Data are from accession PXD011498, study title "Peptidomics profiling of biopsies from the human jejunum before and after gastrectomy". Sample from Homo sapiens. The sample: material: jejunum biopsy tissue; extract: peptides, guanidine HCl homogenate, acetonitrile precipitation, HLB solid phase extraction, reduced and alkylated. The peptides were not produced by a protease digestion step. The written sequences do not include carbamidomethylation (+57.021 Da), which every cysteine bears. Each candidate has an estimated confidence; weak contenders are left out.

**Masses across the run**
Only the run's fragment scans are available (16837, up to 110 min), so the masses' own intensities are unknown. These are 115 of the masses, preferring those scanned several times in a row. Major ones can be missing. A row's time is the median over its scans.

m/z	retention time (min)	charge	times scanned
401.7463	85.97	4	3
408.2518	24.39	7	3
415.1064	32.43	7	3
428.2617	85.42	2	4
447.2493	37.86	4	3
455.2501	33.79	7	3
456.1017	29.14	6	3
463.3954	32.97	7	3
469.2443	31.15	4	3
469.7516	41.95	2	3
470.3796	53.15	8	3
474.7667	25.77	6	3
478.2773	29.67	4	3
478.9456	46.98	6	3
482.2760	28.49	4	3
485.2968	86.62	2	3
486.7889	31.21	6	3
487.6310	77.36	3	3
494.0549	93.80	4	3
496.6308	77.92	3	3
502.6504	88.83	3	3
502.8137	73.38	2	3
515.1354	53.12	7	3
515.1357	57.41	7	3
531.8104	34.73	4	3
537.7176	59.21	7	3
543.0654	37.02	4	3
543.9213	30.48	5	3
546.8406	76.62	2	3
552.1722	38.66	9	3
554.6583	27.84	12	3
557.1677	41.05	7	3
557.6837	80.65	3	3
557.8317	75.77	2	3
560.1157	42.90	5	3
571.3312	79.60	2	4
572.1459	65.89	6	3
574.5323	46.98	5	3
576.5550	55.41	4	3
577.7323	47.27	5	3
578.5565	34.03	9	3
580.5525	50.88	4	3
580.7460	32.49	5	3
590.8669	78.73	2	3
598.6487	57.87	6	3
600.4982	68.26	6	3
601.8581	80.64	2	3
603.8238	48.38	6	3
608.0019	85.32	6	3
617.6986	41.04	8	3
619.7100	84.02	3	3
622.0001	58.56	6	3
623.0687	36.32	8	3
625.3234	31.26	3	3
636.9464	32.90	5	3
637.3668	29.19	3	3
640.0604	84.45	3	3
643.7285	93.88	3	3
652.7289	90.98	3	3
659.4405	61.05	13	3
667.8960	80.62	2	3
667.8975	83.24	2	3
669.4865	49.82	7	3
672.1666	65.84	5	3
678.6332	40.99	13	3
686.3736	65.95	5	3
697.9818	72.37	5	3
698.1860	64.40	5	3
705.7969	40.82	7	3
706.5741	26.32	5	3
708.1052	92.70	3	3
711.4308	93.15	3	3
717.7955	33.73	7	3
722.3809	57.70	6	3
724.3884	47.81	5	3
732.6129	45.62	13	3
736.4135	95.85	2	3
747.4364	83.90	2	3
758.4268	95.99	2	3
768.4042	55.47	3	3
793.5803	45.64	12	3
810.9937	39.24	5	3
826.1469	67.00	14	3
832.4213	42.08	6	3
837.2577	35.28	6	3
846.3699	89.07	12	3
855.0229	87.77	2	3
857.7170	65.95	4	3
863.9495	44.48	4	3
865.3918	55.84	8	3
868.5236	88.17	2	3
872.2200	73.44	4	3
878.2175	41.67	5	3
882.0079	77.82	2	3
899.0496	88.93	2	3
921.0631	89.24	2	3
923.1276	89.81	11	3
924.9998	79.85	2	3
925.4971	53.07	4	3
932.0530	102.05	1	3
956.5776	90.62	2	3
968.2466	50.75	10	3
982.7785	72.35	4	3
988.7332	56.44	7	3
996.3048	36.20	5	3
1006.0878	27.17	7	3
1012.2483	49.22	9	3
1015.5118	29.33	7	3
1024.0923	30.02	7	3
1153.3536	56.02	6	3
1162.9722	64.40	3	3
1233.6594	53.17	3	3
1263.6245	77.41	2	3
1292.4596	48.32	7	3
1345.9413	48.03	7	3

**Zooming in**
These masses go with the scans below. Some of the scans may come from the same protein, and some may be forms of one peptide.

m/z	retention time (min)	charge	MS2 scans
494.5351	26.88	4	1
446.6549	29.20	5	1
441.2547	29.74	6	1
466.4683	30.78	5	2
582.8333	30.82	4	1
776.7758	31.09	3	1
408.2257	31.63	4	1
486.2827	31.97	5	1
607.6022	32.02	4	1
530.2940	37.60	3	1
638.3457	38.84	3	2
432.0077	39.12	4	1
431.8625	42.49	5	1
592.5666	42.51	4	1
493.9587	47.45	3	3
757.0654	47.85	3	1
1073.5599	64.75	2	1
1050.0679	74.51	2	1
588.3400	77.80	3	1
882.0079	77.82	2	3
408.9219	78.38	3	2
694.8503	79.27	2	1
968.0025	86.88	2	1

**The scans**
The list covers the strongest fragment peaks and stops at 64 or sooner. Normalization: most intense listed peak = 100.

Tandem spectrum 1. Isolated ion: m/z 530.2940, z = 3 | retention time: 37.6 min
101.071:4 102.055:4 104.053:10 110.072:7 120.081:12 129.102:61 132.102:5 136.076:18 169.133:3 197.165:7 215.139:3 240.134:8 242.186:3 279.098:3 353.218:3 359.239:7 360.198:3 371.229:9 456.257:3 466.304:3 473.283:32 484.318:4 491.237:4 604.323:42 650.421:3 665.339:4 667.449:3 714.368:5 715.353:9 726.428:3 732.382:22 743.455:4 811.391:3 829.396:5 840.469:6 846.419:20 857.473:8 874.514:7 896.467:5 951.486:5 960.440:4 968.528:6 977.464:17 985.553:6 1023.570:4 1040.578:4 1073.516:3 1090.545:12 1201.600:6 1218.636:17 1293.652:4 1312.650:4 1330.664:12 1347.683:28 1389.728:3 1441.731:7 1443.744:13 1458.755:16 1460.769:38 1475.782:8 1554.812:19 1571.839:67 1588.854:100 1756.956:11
Match: KLEKLMNQMNARL [almost certain, 99%]
What each peak is:
101.071 4 imm Q
102.055 4 imm E
104.053 10 imm M
110.072 7 none
120.081 12 none
129.102 61 none
132.102 5 y1
136.076 18 none
169.133 3 none
197.165 7 none
215.139 3 none
240.134 8 none
242.186 3 b2
279.098 3 none
353.218 3 b3-H2O
359.239 7 y3
360.198 3 none
371.229 9 b3
456.257 3 y4-NH3
466.304 3 none
473.283 32 y4
484.318 4 none
491.237 4 none
604.323 42 y5
650.421 3 none
665.339 4 y11-H2O 2+
667.449 3 none
714.368 5 none
715.353 9 y6-NH3
726.428 3 b6-NH3
732.382 22 y6
743.455 4 b6
811.391 3 none
829.396 5 y7-NH3
840.469 6 b7-NH3
846.419 20 y7
857.473 8 none
874.514 7 none
896.467 5 none
951.486 5 none
960.440 4 y8-NH3
968.528 6 b8-NH3
977.464 17 y8
985.553 6 b8
1023.570 4 none
1040.578 4 none
1073.516 3 y9-NH3
1090.545 12 y9
1201.600 6 none
1218.636 17 y10
1293.652 4 none
1312.650 4 none
1330.664 12 y11-NH3
1347.683 28 y11
1389.728 3 none
1441.731 7 none
1443.744 13 y12-NH3
1458.755 16 none
1460.769 38 y12
1475.782 8 none
1554.812 19 none
1571.839 67 none
1588.854 100 parent
1756.956 11 none

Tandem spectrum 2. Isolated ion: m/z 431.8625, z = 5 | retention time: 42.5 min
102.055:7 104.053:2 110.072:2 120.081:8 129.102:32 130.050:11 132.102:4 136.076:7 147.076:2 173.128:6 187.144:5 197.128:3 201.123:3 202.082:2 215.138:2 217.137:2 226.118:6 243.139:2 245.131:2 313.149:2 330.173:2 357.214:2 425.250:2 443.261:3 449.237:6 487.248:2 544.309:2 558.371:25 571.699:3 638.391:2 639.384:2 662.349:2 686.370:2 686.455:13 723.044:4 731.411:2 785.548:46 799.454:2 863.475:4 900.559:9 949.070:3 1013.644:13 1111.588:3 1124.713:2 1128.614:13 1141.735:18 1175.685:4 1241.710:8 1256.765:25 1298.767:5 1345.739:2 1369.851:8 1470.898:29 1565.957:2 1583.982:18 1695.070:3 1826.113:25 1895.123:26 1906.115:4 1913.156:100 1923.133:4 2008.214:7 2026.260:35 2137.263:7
Match: (ac)-SLSNKLTLDKLDVKGKRVV [almost certain, 99%]
What each peak is:
102.055 7 a1
104.053 2 none
110.072 2 none
120.081 8 none
129.102 32 none
130.050 11 b1
132.102 4 none
136.076 7 none
147.076 2 none
173.128 6 LS-CO internal
187.144 5 none
197.128 3 none
201.123 3 LS internal
202.082 2 SN internal
215.138 2 a2
217.137 2 none
226.118 6 none
243.139 2 none
245.131 2 none
313.149 2 none
330.173 2 none
357.214 2 LDK internal
425.250 2 none
443.261 3 LSNK internal
449.237 6 none
487.248 2 none
544.309 2 none
558.371 25 y5
571.699 3 none
638.391 2 y17 3+
639.384 2 none
662.349 2 none
686.370 2 none
686.455 13 y6
723.044 4 none
731.411 2 none
785.548 46 y7
799.454 2 b14 2+
863.475 4 none
900.559 9 y8
949.070 3 none
1013.644 13 y9
1111.588 3 none
1124.713 2 y10-NH3
1128.614 13 none
1141.735 18 y10
1175.685 4 none
1241.710 8 none
1256.765 25 y11
1298.767 5 none
1345.739 2 none
1369.851 8 y12
1470.898 29 y13
1565.957 2 y14-H2O
1583.982 18 y14
1695.070 3 y15-NH3
1826.113 25 y16
1895.123 26 y17-H2O
1906.115 4 none
1913.156 100 y17
1923.133 4 none
2008.214 7 y18-H2O
2026.260 35 y18
2137.263 7 none

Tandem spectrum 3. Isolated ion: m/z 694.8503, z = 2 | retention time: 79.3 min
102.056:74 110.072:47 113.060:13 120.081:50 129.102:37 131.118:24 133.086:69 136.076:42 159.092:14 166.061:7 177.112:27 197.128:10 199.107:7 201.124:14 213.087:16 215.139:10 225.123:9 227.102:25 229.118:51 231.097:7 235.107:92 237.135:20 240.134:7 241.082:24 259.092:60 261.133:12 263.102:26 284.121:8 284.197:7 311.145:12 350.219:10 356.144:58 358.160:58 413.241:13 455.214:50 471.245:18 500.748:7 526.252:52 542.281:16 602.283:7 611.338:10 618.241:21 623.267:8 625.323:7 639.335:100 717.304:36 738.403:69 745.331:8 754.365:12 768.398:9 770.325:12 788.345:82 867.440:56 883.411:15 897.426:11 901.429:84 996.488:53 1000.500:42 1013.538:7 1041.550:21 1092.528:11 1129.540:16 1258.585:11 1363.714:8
Match: DFPEEVAIVEEL-(amid) [almost certain, 99%]
What each peak is:
102.056 74 imm E
110.072 47 none
113.060 13 none
120.081 50 imm F
129.102 37 none
131.118 24 y1
133.086 69 none
136.076 42 none
159.092 14 none
166.061 7 none
177.112 27 none
197.128 10 none
199.107 7 none
201.124 14 none
213.087 16 none
215.139 10 none
225.123 9 none
227.102 25 none
229.118 51 none
231.097 7 none
235.107 92 a2
237.135 20 none
240.134 7 none
241.082 24 none
259.092 60 none
261.133 12 none
263.102 26 b2
284.121 8 none
284.197 7 VAI internal
311.145 12 none
350.219 10 none
356.144 58 PEE internal
358.160 58 EEV internal
413.241 13 EVAI internal
455.214 50 PEEV internal
471.245 18 IVEE internal
500.748 7 none
526.252 52 PEEVA internal
542.281 16 none
602.283 7 none
611.338 10 none
618.241 21 b5
623.267 8 none
625.323 7 none
639.335 100 PEEVAI internal
717.304 36 b6
738.403 69 none
745.331 8 none
754.365 12 none
768.398 9 none
770.325 12 none
788.345 82 b7
867.440 56 none
883.411 15 b8-H2O
897.426 11 none
901.429 84 b8
996.488 53 none
1000.500 42 b9
1013.538 7 none
1041.550 21 none
1092.528 11 none
1129.540 16 b10
1258.585 11 b11
1363.714 8 none

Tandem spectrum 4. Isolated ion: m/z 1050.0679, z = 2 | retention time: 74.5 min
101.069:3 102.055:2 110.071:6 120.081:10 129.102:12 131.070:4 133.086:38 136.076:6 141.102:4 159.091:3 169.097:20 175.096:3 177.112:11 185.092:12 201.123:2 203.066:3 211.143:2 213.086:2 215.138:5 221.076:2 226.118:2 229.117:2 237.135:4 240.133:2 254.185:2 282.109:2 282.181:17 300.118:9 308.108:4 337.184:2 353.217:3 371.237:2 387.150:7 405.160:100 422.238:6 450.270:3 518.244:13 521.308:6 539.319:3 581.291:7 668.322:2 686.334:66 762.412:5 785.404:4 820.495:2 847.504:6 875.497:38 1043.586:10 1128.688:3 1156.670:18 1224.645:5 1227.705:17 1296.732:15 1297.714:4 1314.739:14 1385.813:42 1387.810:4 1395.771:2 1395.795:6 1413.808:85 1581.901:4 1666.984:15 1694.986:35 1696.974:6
Match: DIYTRLLPALASVPALPSDS [almost certain, 99%]
What each peak is:
101.069 3 none
102.055 2 none
110.071 6 none
120.081 10 none
129.102 12 none
131.070 4 none
133.086 38 none
136.076 6 imm Y
141.102 4 PA-CO internal
159.091 3 none
169.097 20 PA internal
175.096 3 none
177.112 11 none
185.092 12 PS internal
201.123 2 a2
203.066 3 y2-H2O
211.143 2 LP internal
213.086 2 none
215.138 5 none
221.076 2 y2
226.118 2 none
229.117 2 b2
237.135 4 none
240.133 2 none
254.185 2 none
282.109 2 PSD-H2O internal
282.181 17 LPA internal
300.118 9 PSD internal
308.108 4 y3
337.184 2 none
353.217 3 PALA internal
371.237 2 TRL internal
387.150 7 y4-H2O
405.160 100 y4
422.238 6 none
450.270 3 none
518.244 13 y5
521.308 6 none
539.319 3 PALASV internal
581.291 7 PALPSD internal
668.322 2 y7-H2O
686.334 66 y7
762.412 5 b6
785.404 4 y8
820.495 2 none
847.504 6 a7
875.497 38 b7
1043.586 10 b9
1128.688 3 none
1156.670 18 b10
1224.645 5 y13
1227.705 17 b11
1296.732 15 b12-H2O
1297.714 4 b12-NH3
1314.739 14 b12
1385.813 42 a13
1387.810 4 none
1395.771 2 none
1395.795 6 b13-H2O
1413.808 85 b13
1581.901 4 b15
1666.984 15 a16
1694.986 35 b16
1696.974 6 none

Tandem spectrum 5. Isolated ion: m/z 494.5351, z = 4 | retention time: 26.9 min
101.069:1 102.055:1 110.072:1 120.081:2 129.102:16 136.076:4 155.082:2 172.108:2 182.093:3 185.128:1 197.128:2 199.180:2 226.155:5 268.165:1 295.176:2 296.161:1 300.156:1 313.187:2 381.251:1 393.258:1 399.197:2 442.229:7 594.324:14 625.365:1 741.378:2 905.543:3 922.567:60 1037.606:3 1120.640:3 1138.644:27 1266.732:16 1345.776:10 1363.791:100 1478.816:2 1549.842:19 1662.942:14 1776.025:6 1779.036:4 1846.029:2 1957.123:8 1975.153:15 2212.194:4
Match: QAIIADPKTDHRLGKVGR [almost certain, 99%]
What each peak is:
101.069 1 a1
102.055 1 none
110.072 1 imm H
120.081 2 none
129.102 16 none
136.076 4 none
155.082 2 none
172.108 2 a2
182.093 3 b2-H2O
185.128 1 AI internal
197.128 2 none
199.180 2 none
226.155 5 PK internal
268.165 1 none
295.176 2 b3-H2O
296.161 1 b3-NH3
300.156 1 IAD internal
313.187 2 b3
381.251 1 none
393.258 1 y7 2+
399.197 2 none
442.229 7 DPKT internal
594.324 14 b6-H2O
625.365 1 y11-NH3 2+
741.378 2 none
905.543 3 y8-NH3
922.567 60 y8
1037.606 3 y9
1120.640 3 y10-H2O
1138.644 27 y10
1266.732 16 y11
1345.776 10 y12-H2O
1363.791 100 y12
1478.816 2 y13
1549.842 19 y14
1662.942 14 y15
1776.025 6 y16
1779.036 4 none
1846.029 2 none
1957.123 8 none
1975.153 15 none
2212.194 4 none

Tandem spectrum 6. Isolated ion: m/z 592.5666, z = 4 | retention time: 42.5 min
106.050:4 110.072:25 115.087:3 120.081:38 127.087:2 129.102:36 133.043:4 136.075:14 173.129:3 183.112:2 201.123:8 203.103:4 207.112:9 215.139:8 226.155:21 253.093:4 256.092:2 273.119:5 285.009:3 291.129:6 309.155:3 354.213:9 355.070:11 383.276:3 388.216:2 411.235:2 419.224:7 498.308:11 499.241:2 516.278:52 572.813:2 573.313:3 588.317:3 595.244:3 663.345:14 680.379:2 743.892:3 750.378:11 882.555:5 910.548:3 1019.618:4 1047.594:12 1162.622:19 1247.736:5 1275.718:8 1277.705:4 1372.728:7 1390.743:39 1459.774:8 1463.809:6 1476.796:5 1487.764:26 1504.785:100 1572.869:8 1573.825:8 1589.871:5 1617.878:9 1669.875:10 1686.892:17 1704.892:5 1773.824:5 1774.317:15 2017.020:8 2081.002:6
Match: RIIDKNGIHDLDNISFPKQGS [almost certain, 99%]
What each peak is:
106.050 4 y1
110.072 25 imm H
115.087 3 none
120.081 38 imm F
127.087 2 b2-NH3 2+
129.102 36 none
133.043 4 none
136.075 14 none
173.129 3 IS-CO internal
183.112 2 IS-H2O internal
201.123 8 IS internal
203.103 4 none
207.112 9 none
215.139 8 none
226.155 21 PK internal
253.093 4 HD internal
256.092 2 none
273.119 5 y3-H2O
285.009 3 none
291.129 6 y3
309.155 3 none
354.213 9 PKQ internal
355.070 11 none
383.276 3 b3
388.216 2 b10 3+
411.235 2 PKQG internal
419.224 7 y4
498.308 11 b4
499.241 2 none
516.278 52 y5
572.813 2 b10-H2O 2+
573.313 3 b10-NH3 2+
588.317 3 parent-NH3 4+
595.244 3 none
663.345 14 y6
680.379 2 none
743.892 3 b13-H2O 2+
750.378 11 y7
882.555 5 a8
910.548 3 b8
1019.618 4 none
1047.594 12 b9
1162.622 19 b10
1247.736 5 none
1275.718 8 b11
1277.705 4 none
1372.728 7 b12-H2O
1390.743 39 b12
1459.774 8 none
1463.809 6 none
1476.796 5 a13
1487.764 26 b13-NH3
1504.785 100 b13
1572.869 8 none
1573.825 8 none
1589.871 5 a14
1617.878 9 b14
1669.875 10 none
1686.892 17 b15-H2O
1704.892 5 b15
1773.824 5 none
1774.317 15 none
2017.020 8 none
2081.002 6 none

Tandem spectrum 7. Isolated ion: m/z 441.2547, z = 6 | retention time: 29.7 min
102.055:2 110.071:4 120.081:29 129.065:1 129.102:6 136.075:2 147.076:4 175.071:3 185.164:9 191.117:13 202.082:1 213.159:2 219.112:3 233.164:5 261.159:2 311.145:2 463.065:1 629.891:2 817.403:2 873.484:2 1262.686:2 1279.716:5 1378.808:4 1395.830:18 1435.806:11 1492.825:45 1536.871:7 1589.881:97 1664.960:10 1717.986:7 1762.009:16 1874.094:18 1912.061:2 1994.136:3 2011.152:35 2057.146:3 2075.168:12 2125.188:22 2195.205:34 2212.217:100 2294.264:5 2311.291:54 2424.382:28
Match: AFLVSNHRPPQPLKGRKVRASFH [highly likely, 90%]
What each peak is:
102.055 2 none
110.071 4 imm H
120.081 29 imm F
129.065 1 none
129.102 6 none
136.075 2 none
147.076 4 none
175.071 3 none
185.164 9 LV-CO internal
191.117 13 a2
202.082 1 SN internal
213.159 2 LV internal
219.112 3 b2
233.164 5 FL-CO internal
261.159 2 FL internal
311.145 2 none
463.065 1 none
629.891 2 none
817.403 2 none
873.484 2 none
1262.686 2 none
1279.716 5 none
1378.808 4 y12-NH3
1395.830 18 y12
1435.806 11 none
1492.825 45 none
1536.871 7 none
1589.881 97 none
1664.960 10 none
1717.986 7 y15
1762.009 16 none
1874.094 18 y16
1912.061 2 none
1994.136 3 y17-NH3
2011.152 35 y17
2057.146 3 none
2075.168 12 none
2125.188 22 y18
2195.205 34 y19-NH3
2212.217 100 y19
2294.264 5 y20-NH3
2311.291 54 y20
2424.382 28 y21

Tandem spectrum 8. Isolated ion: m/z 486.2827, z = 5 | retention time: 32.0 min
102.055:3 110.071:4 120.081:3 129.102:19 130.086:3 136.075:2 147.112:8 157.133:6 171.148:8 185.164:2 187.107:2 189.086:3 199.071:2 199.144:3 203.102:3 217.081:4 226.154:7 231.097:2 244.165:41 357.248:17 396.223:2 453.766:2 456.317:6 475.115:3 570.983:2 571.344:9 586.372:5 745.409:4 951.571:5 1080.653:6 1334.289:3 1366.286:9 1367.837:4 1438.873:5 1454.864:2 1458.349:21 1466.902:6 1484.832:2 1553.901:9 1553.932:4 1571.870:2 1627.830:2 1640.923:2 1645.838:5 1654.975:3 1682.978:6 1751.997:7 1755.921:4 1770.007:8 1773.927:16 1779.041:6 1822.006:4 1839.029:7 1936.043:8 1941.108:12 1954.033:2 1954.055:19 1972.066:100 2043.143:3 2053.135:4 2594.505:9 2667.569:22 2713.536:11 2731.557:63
Match: VVKKIETRDGKLVSESSDVLPK [almost certain, 99%]
What each peak is:
102.055 3 imm E
110.071 4 none
120.081 3 none
129.102 19 y1-H2O
130.086 3 y1-NH3
136.075 2 none
147.112 8 y1
157.133 6 none
171.148 8 a2
185.164 2 none
187.107 2 VS internal
189.086 3 SE-CO internal
199.071 2 SE-H2O internal
199.144 3 b2
203.102 3 ET-CO internal
217.081 4 SE internal
226.154 7 y2-H2O
231.097 2 ET internal
244.165 41 y2
357.248 17 y3
396.223 2 none
453.766 2 none
456.317 6 y4
475.115 3 none
570.983 2 none
571.344 9 y5
586.372 5 none
745.409 4 y7
951.571 5 none
1080.653 6 none
1334.289 3 none
1366.286 9 none
1367.837 4 b12
1438.873 5 none
1454.864 2 none
1458.349 21 none
1466.902 6 b13
1484.832 2 none
1553.901 9 none
1553.932 4 b14
1571.870 2 none
1627.830 2 none
1640.923 2 none
1645.838 5 none
1654.975 3 a15
1682.978 6 b15
1751.997 7 b16-H2O
1755.921 4 none
1770.007 8 b16
1773.927 16 none
1779.041 6 none
1822.006 4 none
1839.029 7 b17-H2O
1936.043 8 none
1941.108 12 none
1954.033 2 none
1954.055 19 b18-H2O
1972.066 100 b18
2043.143 3 none
2053.135 4 b19-H2O
2594.505 9 none
2667.569 22 none
2713.536 11 none
2731.557 63 none

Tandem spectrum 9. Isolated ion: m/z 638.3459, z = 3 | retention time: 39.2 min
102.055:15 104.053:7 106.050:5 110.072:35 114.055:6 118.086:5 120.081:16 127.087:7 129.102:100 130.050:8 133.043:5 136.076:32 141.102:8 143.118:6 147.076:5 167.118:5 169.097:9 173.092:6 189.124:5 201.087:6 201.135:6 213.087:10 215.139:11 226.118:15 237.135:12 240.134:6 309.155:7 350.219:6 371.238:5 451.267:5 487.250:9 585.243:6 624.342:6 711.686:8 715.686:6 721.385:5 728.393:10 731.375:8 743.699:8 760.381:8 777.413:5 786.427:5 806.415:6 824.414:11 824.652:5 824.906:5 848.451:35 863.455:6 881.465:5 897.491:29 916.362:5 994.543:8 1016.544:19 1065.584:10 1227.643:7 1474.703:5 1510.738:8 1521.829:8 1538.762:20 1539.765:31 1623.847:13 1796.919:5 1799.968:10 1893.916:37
Match: (ac)-ASGNARIGKPAPDFKATAV [highly likely, 90%]
What each peak is:
102.055 15 none
104.053 7 none
106.050 5 none
110.072 35 none
114.055 6 b1
118.086 5 y1
120.081 16 imm F
127.087 7 none
129.102 100 none
130.050 8 none
133.043 5 none
136.076 32 none
141.102 8 none
143.118 6 none
147.076 5 none
167.118 5 none
169.097 9 none
173.092 6 a2
189.124 5 y2
201.087 6 b2
201.135 6 none
213.087 10 none
215.139 11 none
226.118 15 none
237.135 12 none
240.134 6 none
309.155 7 none
350.219 6 none
371.238 5 none
451.267 5 none
487.250 9 none
585.243 6 none
624.342 6 none
711.686 8 none
715.686 6 none
721.385 5 none
728.393 10 none
731.375 8 none
743.699 8 none
760.381 8 none
777.413 5 none
786.427 5 none
806.415 6 none
824.414 11 none
824.652 5 none
824.906 5 none
848.451 35 y8
863.455 6 none
881.465 5 none
897.491 29 b9
916.362 5 none
994.543 8 b10
1016.544 19 y10
1065.584 10 b11
1227.643 7 none
1474.703 5 none
1510.738 8 none
1521.829 8 none
1538.762 20 none
1539.765 31 none
1623.847 13 none
1796.919 5 none
1799.968 10 y18
1893.916 37 none

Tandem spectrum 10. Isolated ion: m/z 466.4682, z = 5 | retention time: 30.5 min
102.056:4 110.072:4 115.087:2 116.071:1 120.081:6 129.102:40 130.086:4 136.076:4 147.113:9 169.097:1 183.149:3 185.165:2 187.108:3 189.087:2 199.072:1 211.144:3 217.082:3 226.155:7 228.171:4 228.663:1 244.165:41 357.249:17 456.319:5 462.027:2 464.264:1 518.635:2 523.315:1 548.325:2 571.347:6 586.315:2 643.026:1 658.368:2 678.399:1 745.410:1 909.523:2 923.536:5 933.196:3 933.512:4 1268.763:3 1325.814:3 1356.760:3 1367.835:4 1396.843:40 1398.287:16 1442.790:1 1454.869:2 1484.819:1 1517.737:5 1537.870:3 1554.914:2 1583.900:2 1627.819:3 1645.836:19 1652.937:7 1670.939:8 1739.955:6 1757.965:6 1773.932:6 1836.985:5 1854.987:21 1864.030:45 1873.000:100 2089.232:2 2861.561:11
Against scan 8, this peptide measures about 99.07 Da lighter. Shared peaks include scan 8's y1, y2, y3, y4, y5 and y7. Shifted by that mass: scan 8's b12 to 1268.763 (b11 here), b13 to 1367.835 (b12 here), b14 to 1454.869 (b13 here), b15 to 1583.900 (b14 here), b16 to 1670.939 (b15 here).
Match: VKKIETRDGKLVSESSDVLPK [almost certain, 99%]
What each peak is:
102.056 4 imm E
110.072 4 none
115.087 2 none
116.071 1 none
120.081 6 none
129.102 40 y1-H2O
130.086 4 y1-NH3
136.076 4 none
147.113 9 y1
169.097 1 VS-H2O internal
183.149 3 none
185.165 2 none
187.108 3 VS internal
189.087 2 SE-CO internal
199.072 1 SE-H2O internal
211.144 3 b2-NH3
217.082 3 SE internal
226.155 7 y2-H2O
228.171 4 b2
228.663 1 y4 2+
244.165 41 y2
357.249 17 y3
456.319 5 y4
462.027 2 none
464.264 1 none
518.635 2 none
523.315 1 none
548.325 2 none
571.347 6 y5
586.315 2 none
643.026 1 none
658.368 2 none
678.399 1 none
745.410 1 y7
909.523 2 none
923.536 5 none
933.196 3 none
933.512 4 none
1268.763 3 b11
1325.814 3 none
1356.760 3 none
1367.835 4 b12
1396.843 40 none
1398.287 16 none
1442.790 1 none
1454.869 2 b13
1484.819 1 none
1517.737 5 none
1537.870 3 none
1554.914 2 none
1583.900 2 b14
1627.819 3 none
1645.836 19 none
1652.937 7 b15-H2O
1670.939 8 b15
1739.955 6 b16-H2O
1757.965 6 b16
1773.932 6 none
1836.985 5 none
1854.987 21 b17-H2O
1864.030 45 none
1873.000 100 b17
2089.232 2 none
2861.561 11 none

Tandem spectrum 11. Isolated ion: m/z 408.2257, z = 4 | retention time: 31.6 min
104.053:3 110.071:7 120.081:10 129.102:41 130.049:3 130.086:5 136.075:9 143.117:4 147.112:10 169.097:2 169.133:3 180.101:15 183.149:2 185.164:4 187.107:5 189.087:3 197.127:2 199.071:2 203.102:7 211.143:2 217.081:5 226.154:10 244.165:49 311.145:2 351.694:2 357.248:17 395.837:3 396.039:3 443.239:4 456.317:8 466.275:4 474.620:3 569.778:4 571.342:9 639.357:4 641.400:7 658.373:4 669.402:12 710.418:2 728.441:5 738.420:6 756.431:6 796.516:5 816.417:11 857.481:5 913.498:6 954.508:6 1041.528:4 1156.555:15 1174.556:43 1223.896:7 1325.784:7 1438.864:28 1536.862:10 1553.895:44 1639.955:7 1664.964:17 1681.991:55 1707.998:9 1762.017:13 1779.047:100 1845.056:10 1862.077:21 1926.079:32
Relative to scan 10, the neutral mass is about 698.43 Da lighter. Shared peaks include that scan's y1, y2, y3, y4 and y5. Shifted by that mass: scan 10's b12 to 669.402 (b6 here), b13 to 756.431 (b7 here), b17 to 1174.556 (b11 here).
Match: RDGKLVSESSDVLPK [almost certain, 99%]
What each peak is:
104.053 3 none
110.071 7 none
120.081 10 none
129.102 41 y1-H2O
130.049 3 none
130.086 5 y1-NH3
136.075 9 none
143.117 4 none
147.112 10 y1
169.097 2 none
169.133 3 none
180.101 15 none
183.149 2 none
185.164 4 none
187.107 5 none
189.087 3 none
197.127 2 none
199.071 2 none
203.102 7 none
211.143 2 none
217.081 5 none
226.154 10 y2-H2O
244.165 49 y2
311.145 2 b3-H2O
351.694 2 none
357.248 17 y3
395.837 3 none
396.039 3 none
443.239 4 b8 2+
456.317 8 y4
466.275 4 none
474.620 3 none
569.778 4 none
571.342 9 y5
639.357 4 none
641.400 7 none
658.373 4 y6
669.402 12 b6
710.418 2 none
728.441 5 a7
738.420 6 b7-H2O
756.431 6 b7
796.516 5 none
816.417 11 none
857.481 5 none
913.498 6 none
954.508 6 b9-H2O
1041.528 4 b10-H2O
1156.555 15 b11-H2O
1174.556 43 b11
1223.896 7 none
1325.784 7 none
1438.864 28 none
1536.862 10 none
1553.895 44 none
1639.955 7 none
1664.964 17 none
1681.991 55 none
1707.998 9 none
1762.017 13 none
1779.047 100 none
1845.056 10 none
1862.077 21 none
1926.079 32 none

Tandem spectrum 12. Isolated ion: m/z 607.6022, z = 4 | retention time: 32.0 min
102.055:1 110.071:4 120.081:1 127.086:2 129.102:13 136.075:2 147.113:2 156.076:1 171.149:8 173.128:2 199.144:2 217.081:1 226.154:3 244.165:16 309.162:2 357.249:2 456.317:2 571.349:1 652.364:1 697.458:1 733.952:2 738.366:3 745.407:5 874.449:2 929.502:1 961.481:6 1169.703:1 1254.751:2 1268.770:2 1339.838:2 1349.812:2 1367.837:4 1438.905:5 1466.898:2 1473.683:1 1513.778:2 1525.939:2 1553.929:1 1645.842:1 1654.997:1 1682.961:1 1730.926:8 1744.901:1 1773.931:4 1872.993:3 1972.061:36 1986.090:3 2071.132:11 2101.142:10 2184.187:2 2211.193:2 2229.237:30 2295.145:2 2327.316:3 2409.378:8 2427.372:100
The same neutral mass as scan 8, in a different charge state and at about the same time. The peaks in common include scan 8's b15, b18, y1, y2, y3, y4, y5 and y7.
Match: VVKKIETRDGKLVSESSDVLPK [almost certain, 99%]
What each peak is:
102.055 1 imm E
110.071 4 none
120.081 1 none
127.086 2 none
129.102 13 y1-H2O
136.075 2 none
147.113 2 y1
156.076 1 none
171.149 8 a2
173.128 2 none
199.144 2 b2
217.081 1 SE internal
226.154 3 y2-H2O
244.165 16 y2
309.162 2 none
357.249 2 y3
456.317 2 y4
571.349 1 y5
652.364 1 none
697.458 1 b6
733.952 2 b13 2+
738.366 3 none
745.407 5 y7
874.449 2 y8
929.502 1 none
961.481 6 y9
1169.703 1 none
1254.751 2 b11
1268.770 2 none
1339.838 2 a12
1349.812 2 b12-H2O
1367.837 4 b12
1438.905 5 a13
1466.898 2 b13
1473.683 1 none
1513.778 2 none
1525.939 2 a14
1553.929 1 b14
1645.842 1 none
1654.997 1 none
1682.961 1 b15
1730.926 8 y16
1744.901 1 none
1773.931 4 none
1872.993 3 none
1972.061 36 b18
1986.090 3 none
2071.132 11 b19
2101.142 10 y19
2184.187 2 none
2211.193 2 none
2229.237 30 y20
2295.145 2 none
2327.316 3 none
2409.378 8 none
2427.372 100 parent

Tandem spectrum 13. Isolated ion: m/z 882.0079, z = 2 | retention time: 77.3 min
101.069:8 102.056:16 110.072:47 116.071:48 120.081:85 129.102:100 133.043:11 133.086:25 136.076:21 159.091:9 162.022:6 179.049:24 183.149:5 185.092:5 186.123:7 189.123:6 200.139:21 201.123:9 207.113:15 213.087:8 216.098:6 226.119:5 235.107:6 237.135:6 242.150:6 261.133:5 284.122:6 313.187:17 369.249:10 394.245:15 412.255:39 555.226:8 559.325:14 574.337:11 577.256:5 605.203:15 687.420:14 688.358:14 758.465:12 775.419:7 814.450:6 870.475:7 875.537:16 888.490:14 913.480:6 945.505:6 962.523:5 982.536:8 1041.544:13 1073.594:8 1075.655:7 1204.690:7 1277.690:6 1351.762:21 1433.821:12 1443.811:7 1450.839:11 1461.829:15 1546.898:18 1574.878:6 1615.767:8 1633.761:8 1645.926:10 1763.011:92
Match: (ac)-AAKVFESIGKFGLALAV [almost certain, 99%]
What each peak is:
101.069 8 none
102.056 16 imm E
110.072 47 none
116.071 48 none
120.081 85 imm F
129.102 100 none
133.043 11 none
133.086 25 none
136.076 21 none
159.091 9 none
162.022 6 none
179.049 24 none
183.149 5 none
185.092 5 b2
186.123 7 none
189.123 6 y2
200.139 21 none
201.123 9 none
207.113 15 none
213.087 8 none
216.098 6 none
226.119 5 none
235.107 6 none
237.135 6 none
242.150 6 GLA internal
261.133 5 none
284.122 6 none
313.187 17 b3
369.249 10 LALA internal
394.245 15 b4-H2O
412.255 39 b4
555.226 8 none
559.325 14 b5
574.337 11 none
577.256 5 none
605.203 15 none
687.420 14 none
688.358 14 b6
758.465 12 none
775.419 7 none
814.450 6 none
870.475 7 b8-H2O
875.537 16 y9
888.490 14 b8
913.480 6 none
945.505 6 b9
962.523 5 none
982.536 8 none
1041.544 13 none
1073.594 8 b10
1075.655 7 y11
1204.690 7 y12
1277.690 6 b12
1351.762 21 y13
1433.821 12 y14-NH3
1443.811 7 b14-H2O
1450.839 11 y14
1461.829 15 b14
1546.898 18 a15
1574.878 6 b15
1615.767 8 none
1633.761 8 none
1645.926 10 b16
1763.011 92 parent

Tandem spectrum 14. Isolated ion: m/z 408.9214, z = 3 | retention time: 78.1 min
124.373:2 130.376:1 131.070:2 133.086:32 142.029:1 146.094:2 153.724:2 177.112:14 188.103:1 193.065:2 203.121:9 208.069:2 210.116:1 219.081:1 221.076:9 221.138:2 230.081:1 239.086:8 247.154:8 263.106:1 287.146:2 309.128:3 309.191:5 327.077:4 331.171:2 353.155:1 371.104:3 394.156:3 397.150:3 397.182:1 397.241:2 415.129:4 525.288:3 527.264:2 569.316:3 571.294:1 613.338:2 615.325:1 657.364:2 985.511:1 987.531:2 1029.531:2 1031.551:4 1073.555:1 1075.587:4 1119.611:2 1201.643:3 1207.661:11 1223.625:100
Match: no peptide assigned

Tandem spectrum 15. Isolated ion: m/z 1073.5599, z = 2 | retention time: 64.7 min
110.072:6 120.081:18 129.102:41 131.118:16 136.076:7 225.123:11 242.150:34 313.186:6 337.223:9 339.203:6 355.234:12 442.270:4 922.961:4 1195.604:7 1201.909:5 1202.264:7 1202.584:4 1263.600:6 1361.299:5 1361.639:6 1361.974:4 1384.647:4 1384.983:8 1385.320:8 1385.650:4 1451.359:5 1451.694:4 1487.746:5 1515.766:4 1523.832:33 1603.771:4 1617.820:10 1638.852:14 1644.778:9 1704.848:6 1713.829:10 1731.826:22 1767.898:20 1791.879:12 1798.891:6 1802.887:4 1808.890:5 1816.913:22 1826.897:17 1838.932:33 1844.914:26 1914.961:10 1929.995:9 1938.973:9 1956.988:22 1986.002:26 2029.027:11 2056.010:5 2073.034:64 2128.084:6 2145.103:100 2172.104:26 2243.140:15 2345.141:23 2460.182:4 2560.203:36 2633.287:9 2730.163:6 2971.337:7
Match: (ac)-AKISSPTETERCIESLIAV [almost certain, 99%]
What each peak is:
110.072 6 none
120.081 18 none
129.102 41 none
131.118 16 none
136.076 7 none
225.123 11 b2-NH3
242.150 34 b2
313.186 6 none
337.223 9 b3-H2O
339.203 6 none
355.234 12 b3
442.270 4 b4
922.961 4 b16 2+
1195.604 7 none
1201.909 5 none
1202.264 7 none
1202.584 4 none
1263.600 6 none
1361.299 5 none
1361.639 6 none
1361.974 4 none
1384.647 4 b12-H2O
1384.983 8 none
1385.320 8 none
1385.650 4 b12-NH3
1451.359 5 none
1451.694 4 none
1487.746 5 a13
1515.766 4 b13
1523.832 33 none
1603.771 4 none
1617.820 10 y14
1638.852 14 none
1644.778 9 b14
1704.848 6 y15
1713.829 10 b15-H2O
1731.826 22 b15
1767.898 20 none
1791.879 12 y16
1798.891 6 none
1802.887 4 none
1808.890 5 none
1816.913 22 a16
1826.897 17 b16-H2O
1838.932 33 none
1844.914 26 b16
1914.961 10 none
1929.995 9 none
1938.973 9 none
1956.988 22 none
1986.002 26 none
2029.027 11 b18
2056.010 5 none
2073.034 64 none
2128.084 6 none
2145.103 100 none
2172.104 26 none
2243.140 15 none
2345.141 23 none
2460.182 4 none
2560.203 36 none
2633.287 9 none
2730.163 6 none
2971.337 7 none

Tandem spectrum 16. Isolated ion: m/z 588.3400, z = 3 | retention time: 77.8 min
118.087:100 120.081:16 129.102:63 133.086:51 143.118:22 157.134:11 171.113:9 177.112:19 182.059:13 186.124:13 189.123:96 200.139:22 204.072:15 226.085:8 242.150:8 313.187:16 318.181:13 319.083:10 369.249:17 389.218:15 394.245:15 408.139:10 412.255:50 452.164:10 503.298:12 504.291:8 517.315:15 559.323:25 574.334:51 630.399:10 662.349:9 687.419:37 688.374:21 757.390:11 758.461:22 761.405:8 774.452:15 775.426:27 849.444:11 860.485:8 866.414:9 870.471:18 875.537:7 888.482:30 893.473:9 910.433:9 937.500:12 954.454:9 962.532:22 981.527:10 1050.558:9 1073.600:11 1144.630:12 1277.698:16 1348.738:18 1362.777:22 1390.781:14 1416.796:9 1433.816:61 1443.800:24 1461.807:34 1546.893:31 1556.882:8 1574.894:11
Same neutral mass as scan 13, in a different charge state. The peaks in common include that scan's b6, b8, b10, b12, b14, b15, y2 and y9.
Match: (ac)-AAKVFESIGKFGLALAV [almost certain, 99%]
What each peak is:
118.087 100 y1
120.081 16 imm F
129.102 63 none
133.086 51 none
143.118 22 none
157.134 11 none
171.113 9 y2-H2O
177.112 19 none
182.059 13 none
186.124 13 GK internal
189.123 96 y2
200.139 22 AK internal
204.072 15 none
226.085 8 none
242.150 8 GLA internal
313.187 16 b3
318.181 13 FGL internal
319.083 10 none
369.249 17 LALA internal
389.218 15 FGLA internal
394.245 15 b4-H2O
408.139 10 none
412.255 50 b4
452.164 10 none
503.298 12 none
504.291 8 none
517.315 15 none
559.323 25 b5
574.334 51 none
630.399 10 none
662.349 9 none
687.419 37 none
688.374 21 b6
757.390 11 b7-H2O
758.461 22 none
761.405 8 none
774.452 15 none
775.426 27 none
849.444 11 none
860.485 8 a8
866.414 9 none
870.471 18 b8-H2O
875.537 7 y9
888.482 30 b8
893.473 9 none
910.433 9 none
937.500 12 none
954.454 9 none
962.532 22 none
981.527 10 none
1050.558 9 none
1073.600 11 b10
1144.630 12 none
1277.698 16 b12
1348.738 18 none
1362.777 22 a13
1390.781 14 b13
1416.796 9 none
1433.816 61 y14-NH3
1443.800 24 b14-H2O
1461.807 34 b14
1546.893 31 a15
1556.882 8 b15-H2O
1574.894 11 b15

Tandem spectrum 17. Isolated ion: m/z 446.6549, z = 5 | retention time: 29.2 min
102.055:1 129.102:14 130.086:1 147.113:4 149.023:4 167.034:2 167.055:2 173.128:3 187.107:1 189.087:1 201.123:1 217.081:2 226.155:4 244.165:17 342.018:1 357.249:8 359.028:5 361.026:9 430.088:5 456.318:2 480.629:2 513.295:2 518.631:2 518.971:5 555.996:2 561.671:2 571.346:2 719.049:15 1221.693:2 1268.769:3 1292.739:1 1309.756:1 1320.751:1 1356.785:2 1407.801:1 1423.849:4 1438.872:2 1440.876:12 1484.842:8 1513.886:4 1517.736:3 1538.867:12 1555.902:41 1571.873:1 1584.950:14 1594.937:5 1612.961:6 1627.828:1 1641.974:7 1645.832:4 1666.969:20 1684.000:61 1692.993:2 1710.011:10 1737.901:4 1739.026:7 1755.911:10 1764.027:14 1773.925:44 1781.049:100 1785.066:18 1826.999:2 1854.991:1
Against scan 10, this peptide measures about 99.07 Da lighter. Shared peaks include scan 10's y1, y2, y3, y4 and y5. Shifted by that mass: that scan's b12 to 1268.769 (b11 here), b14 to 1484.842 (b13 here), b15 to 1571.873 (b14 here), b17 to 1773.925 (b16 here).
Match: KKIETRDGKLVSESSDVLPK [highly likely, 90%]
What each peak is:
102.055 1 imm E
129.102 14 b2 2+
130.086 1 y1-NH3
147.113 4 y1
149.023 4 none
167.034 2 none
167.055 2 none
173.128 3 none
187.107 1 none
189.087 1 none
201.123 1 none
217.081 2 none
226.155 4 y2-H2O
244.165 17 y2
342.018 1 none
357.249 8 y3
359.028 5 none
361.026 9 none
430.088 5 none
456.318 2 y4
480.629 2 none
513.295 2 none
518.631 2 none
518.971 5 none
555.996 2 none
561.671 2 none
571.346 2 y5
719.049 15 none
1221.693 2 none
1268.769 3 b11
1292.739 1 none
1309.756 1 none
1320.751 1 none
1356.785 2 none
1407.801 1 none
1423.849 4 none
1438.872 2 none
1440.876 12 none
1484.842 8 b13
1513.886 4 none
1517.736 3 none
1538.867 12 none
1555.902 41 none
1571.873 1 b14
1584.950 14 none
1594.937 5 none
1612.961 6 none
1627.828 1 none
1641.974 7 none
1645.832 4 none
1666.969 20 none
1684.000 61 none
1692.993 2 none
1710.011 10 none
1737.901 4 none
1739.026 7 none
1755.911 10 b16-H2O
1764.027 14 none
1773.925 44 b16
1781.049 100 none
1785.066 18 none
1826.999 2 none
1854.991 1 b17-H2O

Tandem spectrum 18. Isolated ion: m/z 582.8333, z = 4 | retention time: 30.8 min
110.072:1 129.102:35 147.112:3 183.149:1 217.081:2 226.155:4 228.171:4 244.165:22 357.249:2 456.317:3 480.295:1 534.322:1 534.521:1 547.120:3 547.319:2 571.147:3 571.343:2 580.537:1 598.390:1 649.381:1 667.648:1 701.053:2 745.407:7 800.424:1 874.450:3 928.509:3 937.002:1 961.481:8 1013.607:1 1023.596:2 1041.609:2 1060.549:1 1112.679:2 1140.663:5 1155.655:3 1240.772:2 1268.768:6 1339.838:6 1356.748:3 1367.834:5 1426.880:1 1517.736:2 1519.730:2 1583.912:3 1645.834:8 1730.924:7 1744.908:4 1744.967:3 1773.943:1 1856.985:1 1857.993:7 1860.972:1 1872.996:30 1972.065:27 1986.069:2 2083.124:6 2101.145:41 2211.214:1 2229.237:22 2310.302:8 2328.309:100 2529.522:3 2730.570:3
Same neutral mass as scan 10, at another charge and at about the same time. The peaks in common include scan 10's b14, b17, y1, y2, y3, y4, y5 and y7.
Match: VKKIETRDGKLVSESSDVLPK [almost certain, 99%]
What each peak is:
110.072 1 none
129.102 35 y1-H2O
147.112 3 y1
183.149 1 none
217.081 2 SE internal
226.155 4 y2-H2O
228.171 4 b2
244.165 22 y2
357.249 2 y3
456.317 3 y4
480.295 1 none
534.322 1 none
534.521 1 none
547.120 3 none
547.319 2 none
571.147 3 none
571.343 2 y5
580.537 1 none
598.390 1 b5
649.381 1 none
667.648 1 none
701.053 2 y19 3+
745.407 7 y7
800.424 1 none
874.450 3 y8
928.509 3 none
937.002 1 b17 2+
961.481 8 y9
1013.607 1 none
1023.596 2 none
1041.609 2 none
1060.549 1 y10
1112.679 2 none
1140.663 5 none
1155.655 3 none
1240.772 2 a11
1268.768 6 b11
1339.838 6 a12
1356.748 3 none
1367.834 5 b12
1426.880 1 none
1517.736 2 none
1519.730 2 none
1583.912 3 b14
1645.834 8 none
1730.924 7 y16
1744.908 4 none
1744.967 3 none
1773.943 1 none
1856.985 1 none
1857.993 7 none
1860.972 1 none
1872.996 30 b17
1972.065 27 b18
1986.069 2 none
2083.124 6 y19-H2O
2101.145 41 y19
2211.214 1 y20-H2O
2229.237 22 y20
2310.302 8 none
2328.309 100 parent
2529.522 3 none
2730.570 3 none

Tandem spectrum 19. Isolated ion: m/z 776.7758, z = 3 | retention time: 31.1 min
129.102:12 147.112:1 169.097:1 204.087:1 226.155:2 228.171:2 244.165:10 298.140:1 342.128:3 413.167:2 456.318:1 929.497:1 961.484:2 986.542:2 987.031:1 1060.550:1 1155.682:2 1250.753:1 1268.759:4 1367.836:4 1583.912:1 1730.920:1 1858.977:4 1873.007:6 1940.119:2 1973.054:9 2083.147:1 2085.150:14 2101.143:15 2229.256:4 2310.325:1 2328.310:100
Same neutral mass as scan 10, in a different charge state. The peaks in common include that scan's b2, b11, b12, b14, b17, y1, y2 and y4.
Match: VKKIETRDGKLVSESSDVLPK [almost certain, 99%]
What each peak is:
129.102 12 y1-H2O
147.112 1 y1
169.097 1 none
204.087 1 none
226.155 2 y2-H2O
228.171 2 b2
244.165 10 y2
298.140 1 none
342.128 3 none
413.167 2 none
456.318 1 y4
929.497 1 none
961.484 2 y9
986.542 2 b18 2+
987.031 1 y18 2+
1060.550 1 y10
1155.682 2 b10
1250.753 1 b11-H2O
1268.759 4 b11
1367.836 4 b12
1583.912 1 b14
1730.920 1 y16
1858.977 4 none
1873.007 6 b17
1940.119 2 none
1973.054 9 y18
2083.147 1 y19-H2O
2085.150 14 b19
2101.143 15 y19
2229.256 4 y20
2310.325 1 none
2328.310 100 parent

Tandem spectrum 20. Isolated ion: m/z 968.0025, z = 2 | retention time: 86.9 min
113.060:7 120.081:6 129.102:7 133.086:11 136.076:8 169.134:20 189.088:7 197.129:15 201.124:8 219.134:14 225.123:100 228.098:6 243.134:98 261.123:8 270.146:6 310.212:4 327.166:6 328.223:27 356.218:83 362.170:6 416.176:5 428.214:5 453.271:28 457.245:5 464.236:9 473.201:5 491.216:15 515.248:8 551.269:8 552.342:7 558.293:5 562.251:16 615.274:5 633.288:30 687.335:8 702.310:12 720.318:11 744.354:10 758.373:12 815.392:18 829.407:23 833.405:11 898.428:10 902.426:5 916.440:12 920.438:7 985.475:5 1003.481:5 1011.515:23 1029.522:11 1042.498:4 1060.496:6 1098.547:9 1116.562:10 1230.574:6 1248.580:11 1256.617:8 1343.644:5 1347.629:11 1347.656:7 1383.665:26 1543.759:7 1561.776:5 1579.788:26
Match: (ac)-SLLPVPYTEAASLSTGSTV [highly likely, 90%]
What each peak is:
113.060 7 none
120.081 6 none
129.102 7 none
133.086 11 none
136.076 8 imm Y
169.134 20 PV-CO internal
189.088 7 ST internal
197.129 15 PV internal
201.124 8 y2-H2O
219.134 14 y2
225.123 100 b2-H2O
228.098 6 none
243.134 98 b2
261.123 8 PY internal
270.146 6 none
310.212 4 LPV internal
327.166 6 none
328.223 27 a3
356.218 83 b3
362.170 6 PYT internal
416.176 5 none
428.214 5 none
453.271 28 b4
457.245 5 PVPY internal
464.236 9 y5
473.201 5 none
491.216 15 PYTE internal
515.248 8 none
551.269 8 y6
552.342 7 b5
558.293 5 PVPYT internal
562.251 16 PYTEA internal
615.274 5 none
633.288 30 PYTEAA internal
687.335 8 PVPYTE internal
702.310 12 none
720.318 11 none
744.354 10 none
758.373 12 none
815.392 18 none
829.407 23 none
833.405 11 none
898.428 10 none
902.426 5 none
916.440 12 none
920.438 7 none
985.475 5 none
1003.481 5 none
1011.515 23 none
1029.522 11 none
1042.498 4 none
1060.496 6 none
1098.547 9 none
1116.562 10 none
1230.574 6 none
1248.580 11 none
1256.617 8 none
1343.644 5 none
1347.629 11 none
1347.656 7 none
1383.665 26 y14
1543.759 7 none
1561.776 5 y16-H2O
1579.788 26 y16

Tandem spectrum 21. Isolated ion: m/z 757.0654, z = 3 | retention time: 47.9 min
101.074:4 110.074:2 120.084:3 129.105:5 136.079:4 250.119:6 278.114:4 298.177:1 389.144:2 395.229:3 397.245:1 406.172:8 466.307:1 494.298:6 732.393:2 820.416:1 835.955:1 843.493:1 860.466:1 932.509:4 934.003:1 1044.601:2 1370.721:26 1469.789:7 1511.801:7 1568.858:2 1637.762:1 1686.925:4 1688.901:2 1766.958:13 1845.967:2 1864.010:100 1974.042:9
Match: NYQPPTVVPGGDLAKVQRAVC [highly likely, 90%]
What each peak is:
101.074 4 none
110.074 2 none
120.084 3 none
129.105 5 none
136.079 4 none
250.119 6 a2
278.114 4 b2
298.177 1 PTV internal
389.144 2 b3-NH3
395.229 3 PPTV internal
397.245 1 PTVV internal
406.172 8 b3
466.307 1 none
494.298 6 PPTVV internal
732.393 2 none
820.416 1 none
835.955 1 none
843.493 1 none
860.466 1 none
932.509 4 y18 2+
934.003 1 none
1044.601 2 y9
1370.721 26 y13
1469.789 7 y14
1511.801 7 none
1568.858 2 y15
1637.762 1 none
1686.925 4 none
1688.901 2 none
1766.958 13 y17
1845.967 2 none
1864.010 100 y18
1974.042 9 b19-H2O

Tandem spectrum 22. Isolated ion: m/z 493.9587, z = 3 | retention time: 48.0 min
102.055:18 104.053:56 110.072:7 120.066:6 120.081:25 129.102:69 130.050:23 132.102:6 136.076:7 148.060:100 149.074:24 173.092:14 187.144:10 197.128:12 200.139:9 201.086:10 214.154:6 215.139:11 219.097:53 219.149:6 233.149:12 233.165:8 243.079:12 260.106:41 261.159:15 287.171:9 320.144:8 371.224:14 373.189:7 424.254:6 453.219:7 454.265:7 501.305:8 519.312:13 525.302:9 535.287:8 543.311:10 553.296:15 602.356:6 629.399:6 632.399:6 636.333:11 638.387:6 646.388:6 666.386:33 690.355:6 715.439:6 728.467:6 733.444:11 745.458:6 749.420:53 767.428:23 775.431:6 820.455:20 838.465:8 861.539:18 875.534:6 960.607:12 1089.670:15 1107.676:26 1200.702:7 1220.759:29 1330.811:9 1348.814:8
Match: MQIFVKTLTGKTI [almost certain, 99%]
What each peak is:
102.055 18 none
104.053 56 imm M
110.072 7 none
120.066 6 none
120.081 25 imm F
129.102 69 none
130.050 23 none
132.102 6 y1
136.076 7 none
148.060 100 none
149.074 24 none
173.092 14 none
187.144 10 none
197.128 12 none
200.139 9 none
201.086 10 none
214.154 6 none
215.139 11 y2-H2O
219.097 53 none
219.149 6 none
233.149 12 y2
233.165 8 none
243.079 12 b2-NH3
260.106 41 b2
261.159 15 none
287.171 9 TGK internal
320.144 8 none
371.224 14 none
373.189 7 b3
424.254 6 none
453.219 7 none
454.265 7 none
501.305 8 y5-H2O
519.312 13 y5
525.302 9 none
535.287 8 none
543.311 10 none
553.296 15 none
602.356 6 none
629.399 6 none
632.399 6 y6
636.333 11 none
638.387 6 none
646.388 6 none
666.386 33 none
690.355 6 none
715.439 6 y7-H2O
728.467 6 none
733.444 11 y7
745.458 6 none
749.420 53 none
767.428 23 none
775.431 6 none
820.455 20 none
838.465 8 none
861.539 18 y8
875.534 6 none
960.607 12 y9
1089.670 15 y10-H2O
1107.676 26 y10
1200.702 7 none
1220.759 29 y11
1330.811 9 y12-H2O
1348.814 8 y12

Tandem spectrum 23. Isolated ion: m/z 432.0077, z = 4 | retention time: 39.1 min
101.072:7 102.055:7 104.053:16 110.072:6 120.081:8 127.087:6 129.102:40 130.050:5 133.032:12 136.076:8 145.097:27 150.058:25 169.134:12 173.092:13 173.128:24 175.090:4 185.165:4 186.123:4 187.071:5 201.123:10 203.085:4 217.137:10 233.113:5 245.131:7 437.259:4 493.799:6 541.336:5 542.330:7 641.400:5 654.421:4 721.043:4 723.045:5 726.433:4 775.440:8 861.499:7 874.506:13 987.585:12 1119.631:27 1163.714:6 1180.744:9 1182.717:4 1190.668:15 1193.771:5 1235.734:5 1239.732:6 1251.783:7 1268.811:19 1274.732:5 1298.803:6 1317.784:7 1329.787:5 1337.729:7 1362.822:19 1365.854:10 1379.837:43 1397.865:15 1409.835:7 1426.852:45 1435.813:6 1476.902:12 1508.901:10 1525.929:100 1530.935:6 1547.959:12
Match: ADLKLLAKKAQAQPVM [almost certain, 99%]
What each peak is:
101.072 7 imm Q
102.055 7 none
104.053 16 imm M
110.072 6 none
120.081 8 none
127.087 6 none
129.102 40 none
130.050 5 none
133.032 12 none
136.076 8 none
145.097 27 none
150.058 25 y1
169.134 12 none
173.092 13 none
173.128 24 none
175.090 4 none
185.165 4 none
186.123 4 none
187.071 5 b2
201.123 10 none
203.085 4 none
217.137 10 none
233.113 5 none
245.131 7 none
437.259 4 none
493.799 6 none
541.336 5 b5
542.330 7 none
641.400 5 none
654.421 4 b6
721.043 4 none
723.045 5 none
726.433 4 none
775.440 8 none
861.499 7 none
874.506 13 none
987.585 12 none
1119.631 27 none
1163.714 6 b11-NH3
1180.744 9 b11
1182.717 4 none
1190.668 15 none
1193.771 5 none
1235.734 5 none
1239.732 6 none
1251.783 7 b12
1268.811 19 none
1274.732 5 none
1298.803 6 none
1317.784 7 none
1329.787 5 none
1337.729 7 none
1362.822 19 b13-NH3
1365.854 10 none
1379.837 43 b13
1397.865 15 none
1409.835 7 none
1426.852 45 none
1435.813 6 none
1476.902 12 b14
1508.901 10 none
1525.929 100 none
1530.935 6 none
1547.959 12 none

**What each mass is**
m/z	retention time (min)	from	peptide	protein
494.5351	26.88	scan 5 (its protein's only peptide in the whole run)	QAIIADPKTDHRLGKVGR	RTRAF (rests on one peptide)
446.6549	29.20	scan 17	KKIETRDGKLVSESSDVLPK	KRT8 (or a close relative)
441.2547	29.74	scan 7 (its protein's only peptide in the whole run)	AFLVSNHRPPQPLKGRKVRASFH	CA13 (rests on one peptide)
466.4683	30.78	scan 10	VKKIETRDGKLVSESSDVLPK	KRT8 (or a close relative)
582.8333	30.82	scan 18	VKKIETRDGKLVSESSDVLPK	KRT8 (or a close relative)
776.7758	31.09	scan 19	VKKIETRDGKLVSESSDVLPK	KRT8 (or a close relative)
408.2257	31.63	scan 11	RDGKLVSESSDVLPK	KRT8 (or a close relative)
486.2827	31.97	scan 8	VVKKIETRDGKLVSESSDVLPK	KRT8 (or a close relative)
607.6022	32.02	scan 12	VVKKIETRDGKLVSESSDVLPK	KRT8 (or a close relative)
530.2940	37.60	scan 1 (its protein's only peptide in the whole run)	KLEKLMNQMNARL	HSDL2 (rests on one peptide)
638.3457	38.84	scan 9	(ac)-ASGNARIGKPAPDFKATAV	PRDX2
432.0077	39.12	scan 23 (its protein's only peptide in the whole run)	ADLKLLAKKAQAQPVM	ATP5PB (rests on one peptide)
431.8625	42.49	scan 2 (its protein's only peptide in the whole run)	(ac)-SLSNKLTLDKLDVKGKRVV	PGK1 (rests on one peptide)
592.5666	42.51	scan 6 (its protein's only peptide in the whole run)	RIIDKNGIHDLDNISFPKQGS	PSMB2 (rests on one peptide)
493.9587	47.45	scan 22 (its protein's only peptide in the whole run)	MQIFVKTLTGKTI	UBA52 (or a close relative) (rests on one peptide)
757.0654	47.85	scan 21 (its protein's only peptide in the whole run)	NYQPPTVVPGGDLAKVQRAVC	TUBA1A (or a close relative) (rests on one peptide)
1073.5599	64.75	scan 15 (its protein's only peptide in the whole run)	(ac)-AKISSPTETERCIESLIAV	S100A11 (rests on one peptide)
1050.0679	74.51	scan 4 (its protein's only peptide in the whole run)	DIYTRLLPALASVPALPSDS	ACY1 (rests on one peptide)
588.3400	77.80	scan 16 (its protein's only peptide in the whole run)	(ac)-AAKVFESIGKFGLALAV	PHB1 (rests on one peptide)
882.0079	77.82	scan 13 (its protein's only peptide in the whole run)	(ac)-AAKVFESIGKFGLALAV	PHB1 (rests on one peptide)
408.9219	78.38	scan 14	unknown	-
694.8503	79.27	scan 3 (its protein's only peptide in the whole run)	DFPEEVAIVEEL-(amid)	GCG (rests on one peptide)
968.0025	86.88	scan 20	(ac)-SLLPVPYTEAASLSTGSTV	CLC

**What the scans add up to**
- Scans 8, 10, 11, 12, 17, 18 and 19: 4 peptides of Keratin, type II cytoskeletal 8 (KRT8, P05787). These scans cover residues 462-483 of its 483 residues.